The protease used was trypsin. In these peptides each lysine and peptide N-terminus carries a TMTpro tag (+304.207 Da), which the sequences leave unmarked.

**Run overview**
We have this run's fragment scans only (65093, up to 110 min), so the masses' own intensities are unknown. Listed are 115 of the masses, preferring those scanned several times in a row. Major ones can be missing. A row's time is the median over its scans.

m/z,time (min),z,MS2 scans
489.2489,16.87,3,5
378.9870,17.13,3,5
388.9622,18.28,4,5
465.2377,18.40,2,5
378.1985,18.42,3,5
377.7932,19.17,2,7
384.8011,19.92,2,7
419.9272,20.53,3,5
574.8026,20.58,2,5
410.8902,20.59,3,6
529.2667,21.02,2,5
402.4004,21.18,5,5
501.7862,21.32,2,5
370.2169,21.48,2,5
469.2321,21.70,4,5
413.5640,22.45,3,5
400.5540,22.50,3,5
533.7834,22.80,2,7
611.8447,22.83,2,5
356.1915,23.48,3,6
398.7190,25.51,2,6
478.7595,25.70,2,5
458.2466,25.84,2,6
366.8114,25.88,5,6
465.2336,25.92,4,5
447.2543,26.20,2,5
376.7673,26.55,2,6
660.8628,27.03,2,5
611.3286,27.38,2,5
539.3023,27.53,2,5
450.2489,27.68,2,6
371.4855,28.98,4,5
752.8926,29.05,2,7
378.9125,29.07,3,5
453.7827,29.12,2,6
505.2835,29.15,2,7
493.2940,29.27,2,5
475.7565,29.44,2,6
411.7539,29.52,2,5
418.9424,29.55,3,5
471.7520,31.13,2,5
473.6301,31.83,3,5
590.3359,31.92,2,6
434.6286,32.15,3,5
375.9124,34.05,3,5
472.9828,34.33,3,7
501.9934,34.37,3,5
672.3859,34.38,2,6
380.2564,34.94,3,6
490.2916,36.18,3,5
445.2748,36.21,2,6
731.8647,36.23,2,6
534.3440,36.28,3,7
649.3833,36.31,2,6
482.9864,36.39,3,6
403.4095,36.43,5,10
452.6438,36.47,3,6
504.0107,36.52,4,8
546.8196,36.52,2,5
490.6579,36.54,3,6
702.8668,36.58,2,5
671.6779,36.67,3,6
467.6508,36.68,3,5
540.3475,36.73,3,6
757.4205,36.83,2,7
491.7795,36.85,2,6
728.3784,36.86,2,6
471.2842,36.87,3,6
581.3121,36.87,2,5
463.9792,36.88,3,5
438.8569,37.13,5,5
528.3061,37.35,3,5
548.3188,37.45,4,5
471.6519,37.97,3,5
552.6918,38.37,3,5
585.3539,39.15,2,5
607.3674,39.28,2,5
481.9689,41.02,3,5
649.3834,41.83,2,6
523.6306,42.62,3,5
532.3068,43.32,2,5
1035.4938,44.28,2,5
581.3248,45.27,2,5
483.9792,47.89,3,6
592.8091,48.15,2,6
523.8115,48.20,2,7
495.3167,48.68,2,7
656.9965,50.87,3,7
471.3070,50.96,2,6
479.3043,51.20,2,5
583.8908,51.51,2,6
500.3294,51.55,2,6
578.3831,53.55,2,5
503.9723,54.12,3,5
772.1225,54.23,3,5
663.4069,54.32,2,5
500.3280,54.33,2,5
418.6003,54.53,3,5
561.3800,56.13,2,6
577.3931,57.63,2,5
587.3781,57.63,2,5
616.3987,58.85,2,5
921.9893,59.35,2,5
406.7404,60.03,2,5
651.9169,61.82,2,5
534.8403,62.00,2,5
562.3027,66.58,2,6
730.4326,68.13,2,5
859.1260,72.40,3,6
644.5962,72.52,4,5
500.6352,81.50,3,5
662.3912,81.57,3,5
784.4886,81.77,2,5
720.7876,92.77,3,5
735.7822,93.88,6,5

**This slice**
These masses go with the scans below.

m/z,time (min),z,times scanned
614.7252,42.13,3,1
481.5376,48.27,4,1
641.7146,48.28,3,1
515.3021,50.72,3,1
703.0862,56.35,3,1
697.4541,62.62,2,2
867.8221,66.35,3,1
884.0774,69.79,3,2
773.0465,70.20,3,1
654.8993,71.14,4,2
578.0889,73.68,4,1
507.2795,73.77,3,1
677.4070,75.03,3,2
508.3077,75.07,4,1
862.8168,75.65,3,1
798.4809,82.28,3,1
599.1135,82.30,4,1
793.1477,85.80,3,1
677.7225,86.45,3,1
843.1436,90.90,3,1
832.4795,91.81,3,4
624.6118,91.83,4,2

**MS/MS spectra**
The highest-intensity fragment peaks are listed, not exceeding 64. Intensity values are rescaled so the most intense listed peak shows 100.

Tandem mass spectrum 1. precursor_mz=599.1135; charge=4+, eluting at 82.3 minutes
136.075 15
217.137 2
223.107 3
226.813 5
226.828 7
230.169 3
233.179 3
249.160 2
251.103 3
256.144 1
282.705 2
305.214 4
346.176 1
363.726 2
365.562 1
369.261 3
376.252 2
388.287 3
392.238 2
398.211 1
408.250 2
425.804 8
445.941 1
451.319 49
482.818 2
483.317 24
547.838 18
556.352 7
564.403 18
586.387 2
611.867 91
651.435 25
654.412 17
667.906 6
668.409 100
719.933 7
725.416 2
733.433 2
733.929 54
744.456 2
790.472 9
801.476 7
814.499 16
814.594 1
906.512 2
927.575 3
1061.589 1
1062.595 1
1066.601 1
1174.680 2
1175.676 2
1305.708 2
Fragment assignments: 451.319 [y1+] | 564.403 [y2+] | 282.705 [y2++] | 651.435 [y3+] | 814.499 [y4+] | 927.575 [y5+] | 369.261 [b1++] | 425.804 [b2++] | 483.317 [b3++] | 547.838 [b4++] | 611.867 [b5++] | 668.409 [b6++] | 733.929 [b7++] | 790.472 [b8++] | 725.416 [b7-NH3++] | 906.512 [b10-H2O++] | 223.107 [int(YS-CO)] | 251.103 [int(YS)] | 136.075 [Imm-Y] | 305.214 [cleaved tag]
Ranked matches:
- KLDEQLMIYSLK	high

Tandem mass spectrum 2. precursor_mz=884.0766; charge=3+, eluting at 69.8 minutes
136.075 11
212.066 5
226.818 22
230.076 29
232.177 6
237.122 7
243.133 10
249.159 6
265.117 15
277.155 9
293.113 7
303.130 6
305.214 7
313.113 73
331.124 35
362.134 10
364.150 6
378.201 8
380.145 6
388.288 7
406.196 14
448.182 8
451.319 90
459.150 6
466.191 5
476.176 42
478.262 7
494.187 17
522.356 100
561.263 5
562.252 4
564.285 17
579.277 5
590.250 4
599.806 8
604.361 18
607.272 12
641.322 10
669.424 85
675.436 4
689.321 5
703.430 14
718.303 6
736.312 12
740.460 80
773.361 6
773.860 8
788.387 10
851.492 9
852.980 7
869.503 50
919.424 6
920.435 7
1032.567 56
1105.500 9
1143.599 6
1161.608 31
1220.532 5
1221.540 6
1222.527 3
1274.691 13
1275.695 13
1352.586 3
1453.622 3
Fragment assignments: 561.263 [y4+] | 689.321 [y5+] | 788.387 [y6+] | 919.424 [y7+] | 1105.500 [y8+] | 1220.532 [y9+] | 604.361 [b3+] | 703.430 [b4+] | 478.262 [b6++] | 564.285 [b8++] | 599.806 [b9++] | 773.361 [b12++] | 718.303 [y11-NH3++] | 641.322 [b10-H2O++] | 675.436 [a4+] | 305.214 [cleaved tag] | 773.860 [b12++ iso1] | 920.435 [y7+ iso1] | 1221.540 [y9+ iso1]
Ranked matches:
- IGEVHDGDATMDWMVQEQER	fairly high

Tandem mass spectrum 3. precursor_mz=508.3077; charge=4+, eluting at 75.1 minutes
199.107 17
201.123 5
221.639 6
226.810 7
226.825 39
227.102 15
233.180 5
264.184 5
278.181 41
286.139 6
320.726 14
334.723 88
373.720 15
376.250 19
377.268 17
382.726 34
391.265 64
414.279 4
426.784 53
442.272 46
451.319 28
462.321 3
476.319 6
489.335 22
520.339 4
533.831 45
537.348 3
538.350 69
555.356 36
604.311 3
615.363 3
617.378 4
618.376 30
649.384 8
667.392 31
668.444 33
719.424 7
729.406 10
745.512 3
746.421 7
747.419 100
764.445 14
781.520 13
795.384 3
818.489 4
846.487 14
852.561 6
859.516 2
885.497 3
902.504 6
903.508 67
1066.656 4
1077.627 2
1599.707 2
Fragment assignments: 451.319 [y1+] | 538.350 [y2+] | 667.392 [y3+] | 764.445 [y4+] | 382.726 [y4++] | 442.272 [b1+] | 221.639 [b1++] | 555.356 [b2+] | 278.181 [b2++] | 668.444 [b3+] | 334.723 [b3++] | 781.520 [b4+] | 391.265 [b4++] | 852.561 [b5+] | 426.784 [b5++] | 476.319 [b6++] | 1066.656 [b7+] | 533.831 [b7++] | 520.339 [y2-H2O+] | 649.384 [y3-H2O+] | 747.419 [y4-NH3+] | 373.720 [y4-H2O++] | 537.348 [b2-H2O+] | 414.279 [a1+] | 199.107 [int(PE-CO)] | 201.123 [int(LS)] | 227.102 [int(PE)] | 286.139 [int(AVD)]
Ranked matches:
- HILIAVDLSPESK	high

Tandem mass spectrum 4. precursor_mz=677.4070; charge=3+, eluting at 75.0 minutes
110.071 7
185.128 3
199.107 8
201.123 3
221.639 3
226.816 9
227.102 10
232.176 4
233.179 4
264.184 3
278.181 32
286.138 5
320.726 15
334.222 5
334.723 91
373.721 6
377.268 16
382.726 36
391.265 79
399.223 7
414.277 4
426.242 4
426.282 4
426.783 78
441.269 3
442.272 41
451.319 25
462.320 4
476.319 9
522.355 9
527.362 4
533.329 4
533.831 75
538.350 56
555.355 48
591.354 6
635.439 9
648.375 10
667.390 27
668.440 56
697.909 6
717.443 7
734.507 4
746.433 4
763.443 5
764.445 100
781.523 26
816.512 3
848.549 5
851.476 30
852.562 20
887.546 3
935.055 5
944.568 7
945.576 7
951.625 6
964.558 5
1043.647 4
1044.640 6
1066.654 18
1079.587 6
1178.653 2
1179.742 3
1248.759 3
Same neutral mass as scan 3, in a different charge state and at about the same time. Recurring here: scan 3's b6++, b7+, b7++, y1+, y2+, y3+, y4+ and y4++.
Fragment assignments: 451.319 [y1+] | 538.350 [y2+] | 667.390 [y3+] | 764.445 [y4+] | 382.726 [y4++] | 851.476 [y5+] | 426.242 [y5++] | 964.558 [y6+] | 1079.587 [y7+] | 1178.653 [y8+] | 442.272 [b1+] | 221.639 [b1++] | 555.355 [b2+] | 278.181 [b2++] | 668.440 [b3+] | 334.723 [b3++] | 781.523 [b4+] | 391.265 [b4++] | 852.562 [b5+] | 426.783 [b5++] | 951.625 [b6+] | 476.319 [b6++] | 1066.654 [b7+] | 533.831 [b7++] | 1179.742 [b8+] | 746.433 [y4-H2O+] | 373.721 [y4-H2O++] | 1248.759 [b9-H2O+] | 414.277 [a1+] | 527.362 [a2+] | 185.128 [int(IA)] | 199.107 [int(PE-CO)] | 201.123 [int(LS)] | 227.102 [int(PE)] | 286.138 [int(AVD)] | 399.223 [int(IAVD)] | 110.071 [Imm-H]
Ranked matches:
- HILIAVDLSPESK	high

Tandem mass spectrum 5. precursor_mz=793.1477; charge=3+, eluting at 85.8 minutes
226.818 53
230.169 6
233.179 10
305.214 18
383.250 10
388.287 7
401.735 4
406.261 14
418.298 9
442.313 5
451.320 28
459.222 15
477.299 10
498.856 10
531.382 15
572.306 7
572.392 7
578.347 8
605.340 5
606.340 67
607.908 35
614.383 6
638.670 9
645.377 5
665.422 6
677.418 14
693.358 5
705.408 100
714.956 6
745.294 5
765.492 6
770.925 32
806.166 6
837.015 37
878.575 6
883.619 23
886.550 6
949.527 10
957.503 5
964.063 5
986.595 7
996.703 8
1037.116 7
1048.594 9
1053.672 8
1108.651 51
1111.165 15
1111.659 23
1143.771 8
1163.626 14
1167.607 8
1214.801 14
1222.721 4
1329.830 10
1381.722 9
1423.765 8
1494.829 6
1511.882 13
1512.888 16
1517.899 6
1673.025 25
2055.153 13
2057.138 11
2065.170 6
Fragment assignments: 451.320 [y1+] | 883.619 [y2+] | 442.313 [y2++] | 996.703 [y3+] | 498.856 [y3++] | 1143.771 [y4+] | 572.392 [y4++] | 1214.801 [y5+] | 607.908 [y5++] | 1329.830 [y6+] | 665.422 [y6++] | 714.956 [y7++] | 1673.025 [y9+] | 837.015 [y9++] | 886.550 [y10++] | 986.595 [y12++] | 406.261 [b1+] | 477.299 [b2+] | 606.340 [b3+] | 705.408 [b4+] | 949.527 [b6+] | 1048.594 [b7+] | 1163.626 [b8+] | 1381.722 [b10+] | 964.063 [b12++] | 578.347 [a3+] | 677.418 [a4+] | 459.222 [int(PFVD)] | 305.214 [cleaved tag]
Ranked matches:
- TAEVPFVDAFIKK	high

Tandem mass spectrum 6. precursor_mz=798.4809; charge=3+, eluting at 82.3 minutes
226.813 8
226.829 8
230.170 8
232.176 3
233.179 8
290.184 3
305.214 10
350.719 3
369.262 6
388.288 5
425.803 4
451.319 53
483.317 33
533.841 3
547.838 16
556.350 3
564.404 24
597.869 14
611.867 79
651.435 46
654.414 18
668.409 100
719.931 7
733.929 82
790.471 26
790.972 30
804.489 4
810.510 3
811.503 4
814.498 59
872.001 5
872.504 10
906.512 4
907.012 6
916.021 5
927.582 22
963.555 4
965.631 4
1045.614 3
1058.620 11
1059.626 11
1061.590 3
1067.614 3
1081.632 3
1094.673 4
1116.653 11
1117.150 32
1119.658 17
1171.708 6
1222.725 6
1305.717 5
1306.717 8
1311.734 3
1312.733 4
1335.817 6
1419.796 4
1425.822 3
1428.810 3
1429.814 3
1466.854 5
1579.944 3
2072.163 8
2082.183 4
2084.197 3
The same neutral mass as scan 1, in a different charge state and at about the same time. Shared peaks include that scan's b6++, b7++, b8++, y1+, y2+, y3+, y4+ and y5+.
Fragment assignments: 451.319 [y1+] | 564.404 [y2+] | 651.435 [y3+] | 814.498 [y4+] | 927.582 [y5+] | 1058.620 [y6+] | 1171.708 [y7+] | 1428.810 [y9+] | 369.262 [b1++] | 425.803 [b2++] | 965.631 [b3+] | 483.317 [b3++] | 1094.673 [b4+] | 547.838 [b4++] | 1222.725 [b5+] | 611.867 [b5++] | 1335.817 [b6+] | 668.409 [b6++] | 1466.854 [b7+] | 733.929 [b7++] | 1579.944 [b8+] | 790.471 [b8++] | 872.001 [b9++] | 906.512 [b10-H2O++] | 907.012 [b10-NH3++] | 963.555 [b11-NH3++] | 305.214 [cleaved tag] | 790.972 [b8++ iso1] | 872.504 [b9++ iso1] | 1059.626 [y6+ iso1] | 1429.814 [y9+ iso1]
Ranked matches:
- KLDEQLMIYSLK	high

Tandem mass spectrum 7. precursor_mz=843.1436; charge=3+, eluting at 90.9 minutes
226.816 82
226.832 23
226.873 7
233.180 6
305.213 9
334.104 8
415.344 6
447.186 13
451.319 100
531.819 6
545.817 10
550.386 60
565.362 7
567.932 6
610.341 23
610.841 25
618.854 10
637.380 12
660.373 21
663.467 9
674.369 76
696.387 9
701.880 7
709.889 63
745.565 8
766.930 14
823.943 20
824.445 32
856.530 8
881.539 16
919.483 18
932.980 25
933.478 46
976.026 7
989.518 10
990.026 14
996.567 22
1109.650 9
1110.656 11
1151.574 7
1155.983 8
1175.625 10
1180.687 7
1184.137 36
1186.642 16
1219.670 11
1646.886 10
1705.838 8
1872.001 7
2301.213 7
Fragment assignments: 451.319 [y1+] | 550.386 [y2+] | 663.467 [y3+] | 881.539 [y4+] | 996.567 [y5+] | 1109.650 [y6+] | 1180.687 [y7+] | 856.530 [b5+] | 545.817 [b7++] | 1219.670 [b8+] | 610.341 [b8++] | 674.369 [b9++] | 709.889 [b10++] | 1646.886 [b12+] | 823.943 [b12++] | 932.980 [b13++] | 989.518 [b14++] | 334.104 [int(DW[Dioxidation])] | 447.186 [int(LDW[Dioxidation])] | 305.213 [cleaved tag] | 610.841 [b8++ iso1] | 824.445 [b12++ iso1] | 933.478 [b13++ iso1] | 990.026 [b14++ iso1] | 1110.656 [y6+ iso1]
Ranked matches:
- RQPVASFEQALDW[Dioxidation]LVK	fairly high

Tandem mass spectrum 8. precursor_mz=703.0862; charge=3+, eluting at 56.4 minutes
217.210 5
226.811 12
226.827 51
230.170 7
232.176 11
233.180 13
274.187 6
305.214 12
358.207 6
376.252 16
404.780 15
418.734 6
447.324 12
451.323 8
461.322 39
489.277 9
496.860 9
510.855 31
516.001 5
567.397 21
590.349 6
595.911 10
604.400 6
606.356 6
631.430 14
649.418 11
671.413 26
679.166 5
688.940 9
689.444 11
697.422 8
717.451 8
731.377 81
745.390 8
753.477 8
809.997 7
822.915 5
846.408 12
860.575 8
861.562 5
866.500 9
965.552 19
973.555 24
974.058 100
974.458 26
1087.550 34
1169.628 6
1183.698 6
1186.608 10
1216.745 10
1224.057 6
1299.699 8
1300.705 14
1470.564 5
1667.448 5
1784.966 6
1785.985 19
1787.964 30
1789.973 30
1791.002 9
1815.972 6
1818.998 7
Fragment assignments: 274.187 [y2+] | 489.277 [y4+] | 731.377 [y7+] | 846.408 [y8+] | 974.458 [y10+] | 1087.550 [y11+] | 1186.608 [y12+] | 1299.699 [y13+] | 866.500 [y14++] | 376.252 [b1+] | 404.780 [b2++] | 461.322 [b3++] | 510.855 [b4++] | 567.397 [b5++] | 595.911 [b6++] | 631.430 [b7++] | 688.940 [b8++] | 717.451 [b9++] | 809.997 [b11++] | 305.214 [cleaved tag] | 689.444 [b8++ iso1]
Ranked matches:
- AKLVIGADGANSQVR	high

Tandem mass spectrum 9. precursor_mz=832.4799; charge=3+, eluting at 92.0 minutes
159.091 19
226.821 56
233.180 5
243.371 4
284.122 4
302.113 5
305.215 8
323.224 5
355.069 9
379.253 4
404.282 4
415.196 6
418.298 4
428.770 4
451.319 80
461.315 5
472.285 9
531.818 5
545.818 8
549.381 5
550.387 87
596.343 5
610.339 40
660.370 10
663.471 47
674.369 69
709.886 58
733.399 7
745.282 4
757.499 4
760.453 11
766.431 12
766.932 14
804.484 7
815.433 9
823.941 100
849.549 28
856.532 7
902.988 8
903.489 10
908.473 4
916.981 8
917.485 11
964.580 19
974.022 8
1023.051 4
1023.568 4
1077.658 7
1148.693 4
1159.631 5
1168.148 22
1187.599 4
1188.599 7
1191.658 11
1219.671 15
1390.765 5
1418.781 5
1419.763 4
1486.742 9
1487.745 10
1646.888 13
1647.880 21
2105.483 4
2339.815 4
Relative to scan 7, this peptide measures about 31.99 Da lighter. Shared peaks include scan 7's b8++, b9++, b10++, b12+, b12++, y1+, y2+ and y3+. Shifted by that mass, divided by the ion's charge: scan 7's b13++ to 916.981, y4+ to 849.549, y5+ to 964.580, y6+ to 1077.658, y7+ to 1148.693.
Fragment assignments: 451.319 [y1+] | 550.387 [y2+] | 663.471 [y3+] | 849.549 [y4+] | 964.580 [y5+] | 1077.658 [y6+] | 1148.693 [y7+] | 461.315 [b1+] | 856.532 [b5+] | 428.770 [b5++] | 472.285 [b6++] | 545.818 [b7++] | 1219.671 [b8+] | 610.339 [b8++] | 674.369 [b9++] | 1418.781 [b10+] | 709.886 [b10++] | 766.431 [b11++] | 1646.888 [b12+] | 823.941 [b12++] | 916.981 [b13++] | 1023.051 [b15++] | 815.433 [b12-NH3++] | 908.473 [b13-NH3++] | 1390.765 [a10+] | 302.113 [int(DW)] | 415.196 [int(LDW)] | 159.091 [Imm-W] | 305.215 [cleaved tag] | 766.932 [b11++ iso1] | 917.485 [b13++ iso1] | 1647.880 [b12+ iso1]
Ranked matches:
- RQPVASFEQALDWLVK	high

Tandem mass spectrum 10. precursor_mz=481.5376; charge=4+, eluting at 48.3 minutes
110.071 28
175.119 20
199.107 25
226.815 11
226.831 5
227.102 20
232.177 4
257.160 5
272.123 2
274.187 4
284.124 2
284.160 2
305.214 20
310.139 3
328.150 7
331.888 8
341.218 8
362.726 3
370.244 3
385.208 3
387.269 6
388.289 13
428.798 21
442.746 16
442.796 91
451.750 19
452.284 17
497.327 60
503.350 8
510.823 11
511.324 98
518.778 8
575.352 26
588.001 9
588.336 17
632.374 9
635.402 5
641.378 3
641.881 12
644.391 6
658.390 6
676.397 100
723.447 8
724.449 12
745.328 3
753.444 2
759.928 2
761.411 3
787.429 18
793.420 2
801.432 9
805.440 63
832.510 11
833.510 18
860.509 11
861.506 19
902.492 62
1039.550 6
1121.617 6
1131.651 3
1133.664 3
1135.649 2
Fragment assignments: 175.119 [y1+] | 274.187 [y2+] | 387.269 [y3+] | 575.352 [y5+] | 676.397 [y6+] | 805.440 [y7+] | 902.492 [y8+] | 451.750 [y8++] | 1039.550 [y9+] | 452.284 [b1+] | 442.796 [b2++] | 511.324 [b3++] | 341.218 [b3+++] | 257.160 [y2-NH3+] | 370.244 [y3-NH3+] | 658.390 [y6-H2O+] | 787.429 [y7-H2O+] | 442.746 [y8-H2O++] | 759.928 [b8-H2O++] | 199.107 [int(PE-CO)] | 227.102 [int(PE)] | 310.139 [int(PET-H2O)] | 328.150 [int(PET)] | 110.071 [Imm-H] | 305.214 [cleaved tag]
Ranked matches:
- FKHPETSTLVR	high

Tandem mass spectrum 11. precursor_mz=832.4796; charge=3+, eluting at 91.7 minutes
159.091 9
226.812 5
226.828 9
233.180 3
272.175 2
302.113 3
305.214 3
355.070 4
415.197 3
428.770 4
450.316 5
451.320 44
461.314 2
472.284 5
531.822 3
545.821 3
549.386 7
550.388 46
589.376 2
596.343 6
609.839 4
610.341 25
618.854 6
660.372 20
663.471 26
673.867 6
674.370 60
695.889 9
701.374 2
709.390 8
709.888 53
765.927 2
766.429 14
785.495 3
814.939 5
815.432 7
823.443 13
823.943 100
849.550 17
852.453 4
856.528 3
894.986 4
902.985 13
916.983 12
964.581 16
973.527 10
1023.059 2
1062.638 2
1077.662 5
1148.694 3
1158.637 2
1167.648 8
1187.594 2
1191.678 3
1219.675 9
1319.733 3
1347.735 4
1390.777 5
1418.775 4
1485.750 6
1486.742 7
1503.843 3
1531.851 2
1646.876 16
The same precursor as scan 9 and at about the same time. Recurring here: that scan's b15++, y1+, y2+, y3+, y4+, y5+, y6+ and y7+.
Fragment assignments: 451.320 [y1+] | 550.388 [y2+] | 663.471 [y3+] | 849.550 [y4+] | 964.581 [y5+] | 1077.662 [y6+] | 1148.694 [y7+] | 461.314 [b1+] | 589.376 [b2+] | 785.495 [b4+] | 856.528 [b5+] | 428.770 [b5++] | 472.284 [b6++] | 545.821 [b7++] | 1219.675 [b8+] | 610.341 [b8++] | 1347.735 [b9+] | 674.370 [b9++] | 1418.775 [b10+] | 709.888 [b10++] | 1531.851 [b11+] | 766.429 [b11++] | 1646.876 [b12+] | 823.943 [b12++] | 916.983 [b13++] | 973.527 [b14++] | 1023.059 [b15++] | 701.374 [b10-NH3++] | 814.939 [b12-H2O++] | 815.432 [b12-NH3++] | 1191.678 [a8+] | 1319.733 [a9+] | 1390.777 [a10+] | 302.113 [int(DW)] | 415.197 [int(LDW)] | 159.091 [Imm-W] | 305.214 [cleaved tag]
Ranked matches:
- RQPVASFEQALDWLVK	high

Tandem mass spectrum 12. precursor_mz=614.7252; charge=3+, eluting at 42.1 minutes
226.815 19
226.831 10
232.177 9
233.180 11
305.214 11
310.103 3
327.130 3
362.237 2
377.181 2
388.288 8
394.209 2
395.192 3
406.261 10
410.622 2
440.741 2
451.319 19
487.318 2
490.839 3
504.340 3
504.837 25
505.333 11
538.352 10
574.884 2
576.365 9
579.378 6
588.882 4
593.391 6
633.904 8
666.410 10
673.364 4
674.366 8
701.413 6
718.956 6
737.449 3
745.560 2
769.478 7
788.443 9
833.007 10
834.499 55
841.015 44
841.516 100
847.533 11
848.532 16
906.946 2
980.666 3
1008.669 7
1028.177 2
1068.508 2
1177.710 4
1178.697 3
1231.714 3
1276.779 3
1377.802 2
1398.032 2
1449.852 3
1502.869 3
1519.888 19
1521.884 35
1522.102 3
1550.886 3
Fragment assignments: 451.319 [y1+] | 579.378 [y2+] | 666.410 [y3+] | 737.449 [y4+] | 834.499 [y5+] | 633.904 [y6++] | 718.956 [y8++] | 406.261 [b1+] | 505.333 [b2+] | 576.365 [b3+] | 1008.669 [b4+] | 504.837 [b4++] | 588.882 [b6++] | 487.318 [b2-H2O+] | 980.666 [a4+] | 305.214 [cleaved tag]
Ranked matches:
- TVAKPASQK	high

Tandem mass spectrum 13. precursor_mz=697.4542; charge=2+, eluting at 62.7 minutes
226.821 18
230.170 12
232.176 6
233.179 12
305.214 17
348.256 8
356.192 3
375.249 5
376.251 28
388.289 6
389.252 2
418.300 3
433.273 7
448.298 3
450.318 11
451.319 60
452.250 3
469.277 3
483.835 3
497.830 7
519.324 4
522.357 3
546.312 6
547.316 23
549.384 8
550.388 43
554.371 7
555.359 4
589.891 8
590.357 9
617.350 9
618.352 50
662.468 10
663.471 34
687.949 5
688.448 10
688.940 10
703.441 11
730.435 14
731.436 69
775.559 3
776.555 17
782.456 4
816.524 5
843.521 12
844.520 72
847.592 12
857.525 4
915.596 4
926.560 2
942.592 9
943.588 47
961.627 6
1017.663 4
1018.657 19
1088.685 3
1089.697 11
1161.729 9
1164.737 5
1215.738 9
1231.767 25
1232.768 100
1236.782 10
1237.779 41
Fragment assignments: 451.319 [y1+] | 550.388 [y2+] | 663.471 [y3+] | 776.555 [y4+] | 847.592 [y5+] | 961.627 [y6+] | 1018.657 [y7+] | 376.251 [b1+] | 433.273 [b2+] | 547.316 [b3+] | 618.352 [b4+] | 731.436 [b5+] | 844.520 [b6+] | 943.588 [b7+] | 926.560 [b7-NH3+] | 348.256 [a1+] | 519.324 [a3+] | 590.357 [a4+] | 703.441 [a5+] | 816.524 [a6+] | 915.596 [a7+] | 688.448 [prec-H2O++] | 688.940 [prec-NH3++] | 356.192 [int(GNAL)] | 305.214 [cleaved tag]
Ranked matches:
- AGNALLVK	high

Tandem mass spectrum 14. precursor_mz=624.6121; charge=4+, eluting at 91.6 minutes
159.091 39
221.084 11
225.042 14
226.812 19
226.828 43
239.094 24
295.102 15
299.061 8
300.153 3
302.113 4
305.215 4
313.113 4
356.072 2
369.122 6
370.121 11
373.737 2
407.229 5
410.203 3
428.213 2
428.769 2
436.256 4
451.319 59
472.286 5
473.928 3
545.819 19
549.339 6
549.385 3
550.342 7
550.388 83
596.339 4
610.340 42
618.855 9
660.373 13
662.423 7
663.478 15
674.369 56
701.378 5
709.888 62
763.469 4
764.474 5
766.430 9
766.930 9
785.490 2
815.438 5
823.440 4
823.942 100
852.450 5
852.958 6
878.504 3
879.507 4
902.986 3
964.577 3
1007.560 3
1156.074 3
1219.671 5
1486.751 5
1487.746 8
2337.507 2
Same neutral mass as scan 9, in a different charge state and at about the same time. The peaks in common include that scan's b9++, b10++, b11++, b12++, y1+, y2+, y3+ and y5+.
Fragment assignments: 451.319 [y1+] | 550.388 [y2+] | 663.478 [y3+] | 964.577 [y5+] | 785.490 [b4+] | 428.769 [b5++] | 472.286 [b6++] | 545.819 [b7++] | 1219.671 [b8+] | 610.340 [b8++] | 674.369 [b9++] | 709.888 [b10++] | 766.430 [b11++] | 823.942 [b12++] | 701.378 [b10-NH3++] | 815.438 [b12-NH3++] | 300.153 [int(ALD)] | 302.113 [int(DW)] | 428.213 [int(QALD)] | 159.091 [Imm-W] | 305.215 [cleaved tag] | 766.930 [b11++ iso1]
Ranked matches:
- RQPVASFEQALDWLVK	high

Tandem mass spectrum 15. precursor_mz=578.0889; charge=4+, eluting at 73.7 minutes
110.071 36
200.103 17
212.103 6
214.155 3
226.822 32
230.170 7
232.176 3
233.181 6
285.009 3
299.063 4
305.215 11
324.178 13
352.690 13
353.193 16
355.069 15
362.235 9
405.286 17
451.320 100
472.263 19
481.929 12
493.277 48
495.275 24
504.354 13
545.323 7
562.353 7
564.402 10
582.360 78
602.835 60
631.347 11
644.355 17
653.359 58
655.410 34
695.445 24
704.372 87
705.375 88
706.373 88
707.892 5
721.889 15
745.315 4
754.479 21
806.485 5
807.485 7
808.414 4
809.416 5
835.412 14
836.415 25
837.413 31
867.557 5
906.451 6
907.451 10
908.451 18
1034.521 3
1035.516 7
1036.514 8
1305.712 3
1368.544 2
Fragment assignments: 451.320 [y1+] | 655.410 [y3+] | 754.479 [y4+] | 867.557 [y5+] | 545.323 [b7++] | 602.835 [b8++] | 1305.712 [b9+] | 653.359 [b9++] | 721.889 [b10++] | 644.355 [b9-H2O++] | 110.071 [Imm-H] | 305.215 [cleaved tag]
Ranked matches:
- RPFVIGDDTHLVGFK	medium
Probably mixed in: GMPGGMAQLMK (3+, m/z 576.99): 493.277 [b2+] | 582.360 [y2+] | 695.445 [y3+] | 704.372 [b5+] | 835.412 [b6+] | 906.451 [b7+]

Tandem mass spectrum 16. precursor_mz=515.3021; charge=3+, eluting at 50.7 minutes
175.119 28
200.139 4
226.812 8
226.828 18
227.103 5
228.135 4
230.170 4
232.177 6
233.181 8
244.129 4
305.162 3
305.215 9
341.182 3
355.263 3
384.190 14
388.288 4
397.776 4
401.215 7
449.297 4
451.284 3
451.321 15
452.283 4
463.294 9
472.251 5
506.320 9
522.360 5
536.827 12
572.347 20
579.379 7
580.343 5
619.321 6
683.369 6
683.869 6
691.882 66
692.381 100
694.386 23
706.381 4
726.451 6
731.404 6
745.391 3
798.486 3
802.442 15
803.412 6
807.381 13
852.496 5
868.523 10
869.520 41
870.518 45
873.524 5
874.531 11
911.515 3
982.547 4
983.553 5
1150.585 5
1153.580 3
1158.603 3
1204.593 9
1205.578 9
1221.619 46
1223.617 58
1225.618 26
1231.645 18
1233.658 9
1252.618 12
Fragment assignments: 175.119 [y1+] | 401.215 [y3+] | 472.251 [y4+] | 619.321 [y5+] | 807.381 [y7+] | 397.776 [b2++] | 463.294 [b3++] | 536.827 [b4++] | 572.347 [b5++] | 384.190 [y3-NH3+] | 305.215 [cleaved tag]
Ranked matches:
- KGMFAPER	fairly high

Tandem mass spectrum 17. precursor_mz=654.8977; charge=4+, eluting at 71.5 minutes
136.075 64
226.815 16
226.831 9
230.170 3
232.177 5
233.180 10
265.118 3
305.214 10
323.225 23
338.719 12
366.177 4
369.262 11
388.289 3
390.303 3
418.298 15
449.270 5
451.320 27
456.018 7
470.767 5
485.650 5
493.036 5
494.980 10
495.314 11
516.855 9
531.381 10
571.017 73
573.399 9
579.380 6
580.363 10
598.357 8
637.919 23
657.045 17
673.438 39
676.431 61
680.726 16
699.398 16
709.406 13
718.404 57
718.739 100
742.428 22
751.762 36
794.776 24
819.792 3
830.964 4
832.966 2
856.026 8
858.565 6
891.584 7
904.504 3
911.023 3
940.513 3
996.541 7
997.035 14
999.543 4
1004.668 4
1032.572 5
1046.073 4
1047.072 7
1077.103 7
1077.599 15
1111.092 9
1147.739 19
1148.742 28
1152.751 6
Fragment assignments: 451.320 [y1+] | 579.380 [y2+] | 676.431 [y3+] | 338.719 [y3++] | 369.262 [b1++] | 516.855 [b4++] | 573.399 [b5++] | 637.919 [b6++] | 673.438 [b7++] | 494.980 [b8+++] | 856.026 [b10++] | 571.017 [b10+++] | 366.177 [int(HLD)] | 305.214 [cleaved tag] | 495.314 [b8+++ iso1]
Ranked matches:
- KPVVLQ[Deamidated]AHLDMVPQK	high

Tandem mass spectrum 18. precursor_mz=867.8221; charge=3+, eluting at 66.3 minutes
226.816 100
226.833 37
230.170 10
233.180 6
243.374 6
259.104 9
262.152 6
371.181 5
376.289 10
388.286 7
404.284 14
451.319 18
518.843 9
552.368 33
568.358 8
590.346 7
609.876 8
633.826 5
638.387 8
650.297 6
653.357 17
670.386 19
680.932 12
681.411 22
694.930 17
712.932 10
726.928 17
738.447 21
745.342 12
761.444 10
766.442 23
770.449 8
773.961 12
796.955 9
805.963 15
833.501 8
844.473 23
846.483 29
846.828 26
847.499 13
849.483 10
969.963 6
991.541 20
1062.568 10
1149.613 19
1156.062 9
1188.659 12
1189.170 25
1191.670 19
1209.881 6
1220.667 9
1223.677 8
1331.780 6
Fragment assignments: 451.319 [y1+] | 552.368 [y2+] | 681.411 [y3+] | 844.473 [y4+] | 991.541 [y5+] | 1149.613 [y7+] | 404.284 [b1+] | 568.358 [b6++] | 670.386 [b8++] | 726.928 [b9++] | 770.449 [b10++] | 805.963 [b11++] | 761.444 [b10-H2O++] | 796.955 [b11-H2O++] | 376.289 [a1+]
Ranked matches:
- VKGGNAM[Oxidation]GLSAFYETK	high

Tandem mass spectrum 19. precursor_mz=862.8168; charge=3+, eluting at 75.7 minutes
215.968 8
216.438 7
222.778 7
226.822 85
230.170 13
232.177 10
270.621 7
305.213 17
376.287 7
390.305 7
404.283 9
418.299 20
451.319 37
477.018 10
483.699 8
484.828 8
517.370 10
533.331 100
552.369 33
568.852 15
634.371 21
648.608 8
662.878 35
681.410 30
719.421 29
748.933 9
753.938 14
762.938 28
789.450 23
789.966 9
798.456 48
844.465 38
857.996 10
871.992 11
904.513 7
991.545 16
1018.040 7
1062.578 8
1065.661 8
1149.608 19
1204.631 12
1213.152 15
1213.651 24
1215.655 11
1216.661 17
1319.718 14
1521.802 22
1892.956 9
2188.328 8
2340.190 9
Compared with scan 18, this peptide measures about 15.02 Da lighter. Shared peaks include scan 18's b1+, y1+, y2+, y3+, y4+, y5+ and y7+. Moved by the same mass, divided by the ion's charge: scan 18's b8++ to 662.878, b9++ to 719.421, b10++ to 762.938, b11++ to 798.456.
Fragment assignments: 451.319 [y1+] | 552.369 [y2+] | 681.410 [y3+] | 844.465 [y4+] | 991.545 [y5+] | 1062.578 [y6+] | 1149.608 [y7+] | 1319.718 [y9+] | 1521.802 [y11+] | 404.283 [b1+] | 1065.661 [b5+] | 533.331 [b5++] | 568.852 [b6++] | 634.371 [b7++] | 662.878 [b8++] | 719.421 [b9++] | 762.938 [b10++] | 798.456 [b11++] | 871.992 [b12++] | 1018.040 [b14++] | 753.938 [b10-H2O++] | 789.450 [b11-H2O++] | 376.287 [a1+] | 305.213 [cleaved tag]
Ranked matches:
- VKGGN[Deamidated]AMGLSAFYETK	fairly high

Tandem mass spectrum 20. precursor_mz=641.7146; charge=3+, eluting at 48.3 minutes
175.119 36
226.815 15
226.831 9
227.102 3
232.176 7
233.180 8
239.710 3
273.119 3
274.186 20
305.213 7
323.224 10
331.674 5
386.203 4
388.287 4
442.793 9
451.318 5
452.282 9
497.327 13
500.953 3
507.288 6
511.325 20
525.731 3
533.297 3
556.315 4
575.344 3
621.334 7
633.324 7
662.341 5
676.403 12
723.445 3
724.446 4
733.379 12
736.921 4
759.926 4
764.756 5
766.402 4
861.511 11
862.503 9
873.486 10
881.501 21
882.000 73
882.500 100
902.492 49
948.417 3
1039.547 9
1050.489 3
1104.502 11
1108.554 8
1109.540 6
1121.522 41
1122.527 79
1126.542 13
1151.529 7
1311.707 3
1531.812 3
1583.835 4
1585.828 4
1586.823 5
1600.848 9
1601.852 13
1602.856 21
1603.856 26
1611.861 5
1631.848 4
Same neutral mass as scan 10, in a different charge state and at about the same time. The peaks in common include scan 10's b2++, b3++, y1+, y2+, y5+, y6+, y8+ and y9+.
Fragment assignments: 175.119 [y1+] | 274.186 [y2+] | 575.344 [y5+] | 676.403 [y6+] | 902.492 [y8+] | 1039.547 [y9+] | 452.282 [b1+] | 442.793 [b2++] | 511.325 [b3++] | 759.926 [b8-H2O++] | 305.213 [cleaved tag]
Ranked matches:
- FKHPETSTLVR	high
Probably mixed in: NNEAFLDR (2+, m/z 641.84): 533.297 [b2+] | 621.334 [y5+] | 662.341 [b3+] | 733.379 [b4+] | 1108.554 [b7+]

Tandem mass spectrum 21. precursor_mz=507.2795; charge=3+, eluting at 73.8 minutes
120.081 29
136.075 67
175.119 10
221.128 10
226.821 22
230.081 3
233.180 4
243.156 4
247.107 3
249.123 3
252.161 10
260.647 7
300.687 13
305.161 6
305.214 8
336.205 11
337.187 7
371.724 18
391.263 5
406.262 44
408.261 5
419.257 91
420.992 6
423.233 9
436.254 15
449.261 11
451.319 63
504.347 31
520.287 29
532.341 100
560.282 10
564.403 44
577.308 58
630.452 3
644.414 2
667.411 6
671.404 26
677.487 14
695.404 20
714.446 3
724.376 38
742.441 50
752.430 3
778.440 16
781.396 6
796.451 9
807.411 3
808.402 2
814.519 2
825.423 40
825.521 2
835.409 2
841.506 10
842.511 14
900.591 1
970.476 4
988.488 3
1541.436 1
Fragment assignments: 175.119 [y1+] | 423.233 [y3+] | 520.287 [y4+] | 260.647 [y4++] | 577.308 [y5+] | 724.376 [y6+] | 825.423 [y7+] | 988.488 [y8+] | 419.257 [b1+] | 532.341 [b2+] | 695.404 [b3+] | 796.451 [b4+] | 305.161 [y2-NH3+] | 560.282 [y5-NH3+] | 807.411 [y7-H2O+] | 808.402 [y7-NH3+] | 970.476 [y8-H2O+] | 778.440 [b4-H2O+] | 391.263 [a1+] | 504.347 [a2+] | 667.411 [a3+] | 221.128 [int(TF-CO)] | 249.123 [int(TF)] | 120.081 [Imm-F] | 136.075 [Imm-Y] | 305.214 [cleaved tag]
Ranked matches:
- NIYTFGPTFR	high
Probably mixed in: TPPAAVLLK (3+, m/z 506.67): 451.319 [y1+] | 564.403 [y2+] | 671.404 [b4+] | 677.487 [y3+] | 742.441 [b5+] | 841.506 [b6+]

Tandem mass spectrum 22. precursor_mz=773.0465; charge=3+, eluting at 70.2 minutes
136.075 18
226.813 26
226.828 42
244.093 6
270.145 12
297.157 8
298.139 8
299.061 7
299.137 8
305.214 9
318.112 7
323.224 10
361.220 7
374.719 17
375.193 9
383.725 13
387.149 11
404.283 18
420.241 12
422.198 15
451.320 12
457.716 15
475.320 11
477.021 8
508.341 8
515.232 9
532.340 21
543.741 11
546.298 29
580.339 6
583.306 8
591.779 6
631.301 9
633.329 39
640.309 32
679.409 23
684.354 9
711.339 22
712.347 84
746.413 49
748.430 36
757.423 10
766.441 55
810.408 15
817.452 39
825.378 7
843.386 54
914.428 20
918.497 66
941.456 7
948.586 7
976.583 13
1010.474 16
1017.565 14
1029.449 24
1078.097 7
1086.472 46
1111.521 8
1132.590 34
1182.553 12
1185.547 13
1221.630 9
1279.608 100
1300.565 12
Fragment assignments: 361.220 [y3+] | 546.298 [y5+] | 633.329 [y6+] | 746.413 [y7+] | 817.452 [y8+] | 918.497 [y9+] | 1017.565 [y10+] | 1132.590 [y11+] | 420.241 [b1+] | 583.306 [b2+] | 712.347 [b3+] | 843.386 [b4+] | 914.428 [b5+] | 1029.449 [b6+] | 1086.472 [b7+] | 1185.547 [b8+] | 1300.565 [b9+] | 825.378 [b4-H2O+] | 684.354 [a3+] | 244.093 [int(ADG)] | 318.112 [int(MAD)] | 387.149 [int(DGVD)] | 136.075 [Imm-Y] | 305.214 [cleaved tag]
Ranked matches:
- DYEMADGVDVTALSGQSVR	high

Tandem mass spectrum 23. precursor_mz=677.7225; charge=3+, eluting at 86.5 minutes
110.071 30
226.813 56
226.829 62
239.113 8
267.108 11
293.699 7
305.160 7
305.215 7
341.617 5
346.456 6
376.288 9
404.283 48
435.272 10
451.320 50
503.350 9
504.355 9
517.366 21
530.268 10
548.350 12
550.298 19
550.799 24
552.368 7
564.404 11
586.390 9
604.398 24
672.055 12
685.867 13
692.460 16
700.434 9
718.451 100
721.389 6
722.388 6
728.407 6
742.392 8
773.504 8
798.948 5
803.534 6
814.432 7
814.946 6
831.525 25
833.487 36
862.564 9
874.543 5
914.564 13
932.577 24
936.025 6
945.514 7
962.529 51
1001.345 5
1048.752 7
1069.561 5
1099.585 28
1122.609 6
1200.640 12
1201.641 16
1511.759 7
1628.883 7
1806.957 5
Fragment assignments: 435.272 [y3+] | 548.350 [y4+] | 833.487 [y7+] | 962.529 [y8+] | 1099.585 [y9+] | 550.298 [y9++] | 1200.640 [y10+] | 404.283 [b1+] | 517.366 [b2+] | 604.398 [b3+] | 831.525 [b5+] | 932.577 [b6+] | 685.867 [b10++] | 798.948 [b12++] | 305.160 [y2-NH3+] | 586.390 [b3-H2O+] | 700.434 [b4-H2O+] | 914.564 [b6-H2O+] | 376.288 [a1+] | 803.534 [a5+] | 239.113 [int(TH)] | 267.108 [int(HE)] | 110.071 [Imm-H] | 305.215 [cleaved tag] | 550.799 [y9++ iso1] | 1201.641 [y10+ iso1]
Ranked matches:
- VLSNLTHEDGILLFR	high

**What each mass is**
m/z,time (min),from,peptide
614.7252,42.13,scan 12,TVAKPASQK
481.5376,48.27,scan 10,FKHPETSTLVR
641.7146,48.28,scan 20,FKHPETSTLVR
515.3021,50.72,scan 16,KGMFAPER
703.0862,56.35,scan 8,AKLVIGADGANSQVR
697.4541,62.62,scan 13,AGNALLVK
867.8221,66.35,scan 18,VKGGNAM[Oxidation]GLSAFYETK
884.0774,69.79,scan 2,IGEVHDGDATMDWMVQEQER
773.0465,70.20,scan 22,DYEMADGVDVTALSGQSVR
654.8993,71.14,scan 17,KPVVLQ[Deamidated]AHLDMVPQK
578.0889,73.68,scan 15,RPFVIGDDTHLVGFK (uncertain)
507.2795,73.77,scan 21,NIYTFGPTFR
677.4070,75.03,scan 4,HILIAVDLSPESK
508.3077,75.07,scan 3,HILIAVDLSPESK
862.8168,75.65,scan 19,VKGGN[Deamidated]AMGLSAFYETK
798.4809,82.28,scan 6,KLDEQLMIYSLK
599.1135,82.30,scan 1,KLDEQLMIYSLK
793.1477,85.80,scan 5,TAEVPFVDAFIKK
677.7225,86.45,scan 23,VLSNLTHEDGILLFR
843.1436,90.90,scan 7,RQPVASFEQALDW[Dioxidation]LVK
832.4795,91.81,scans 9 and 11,RQPVASFEQALDWLVK
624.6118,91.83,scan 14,RQPVASFEQALDWLVK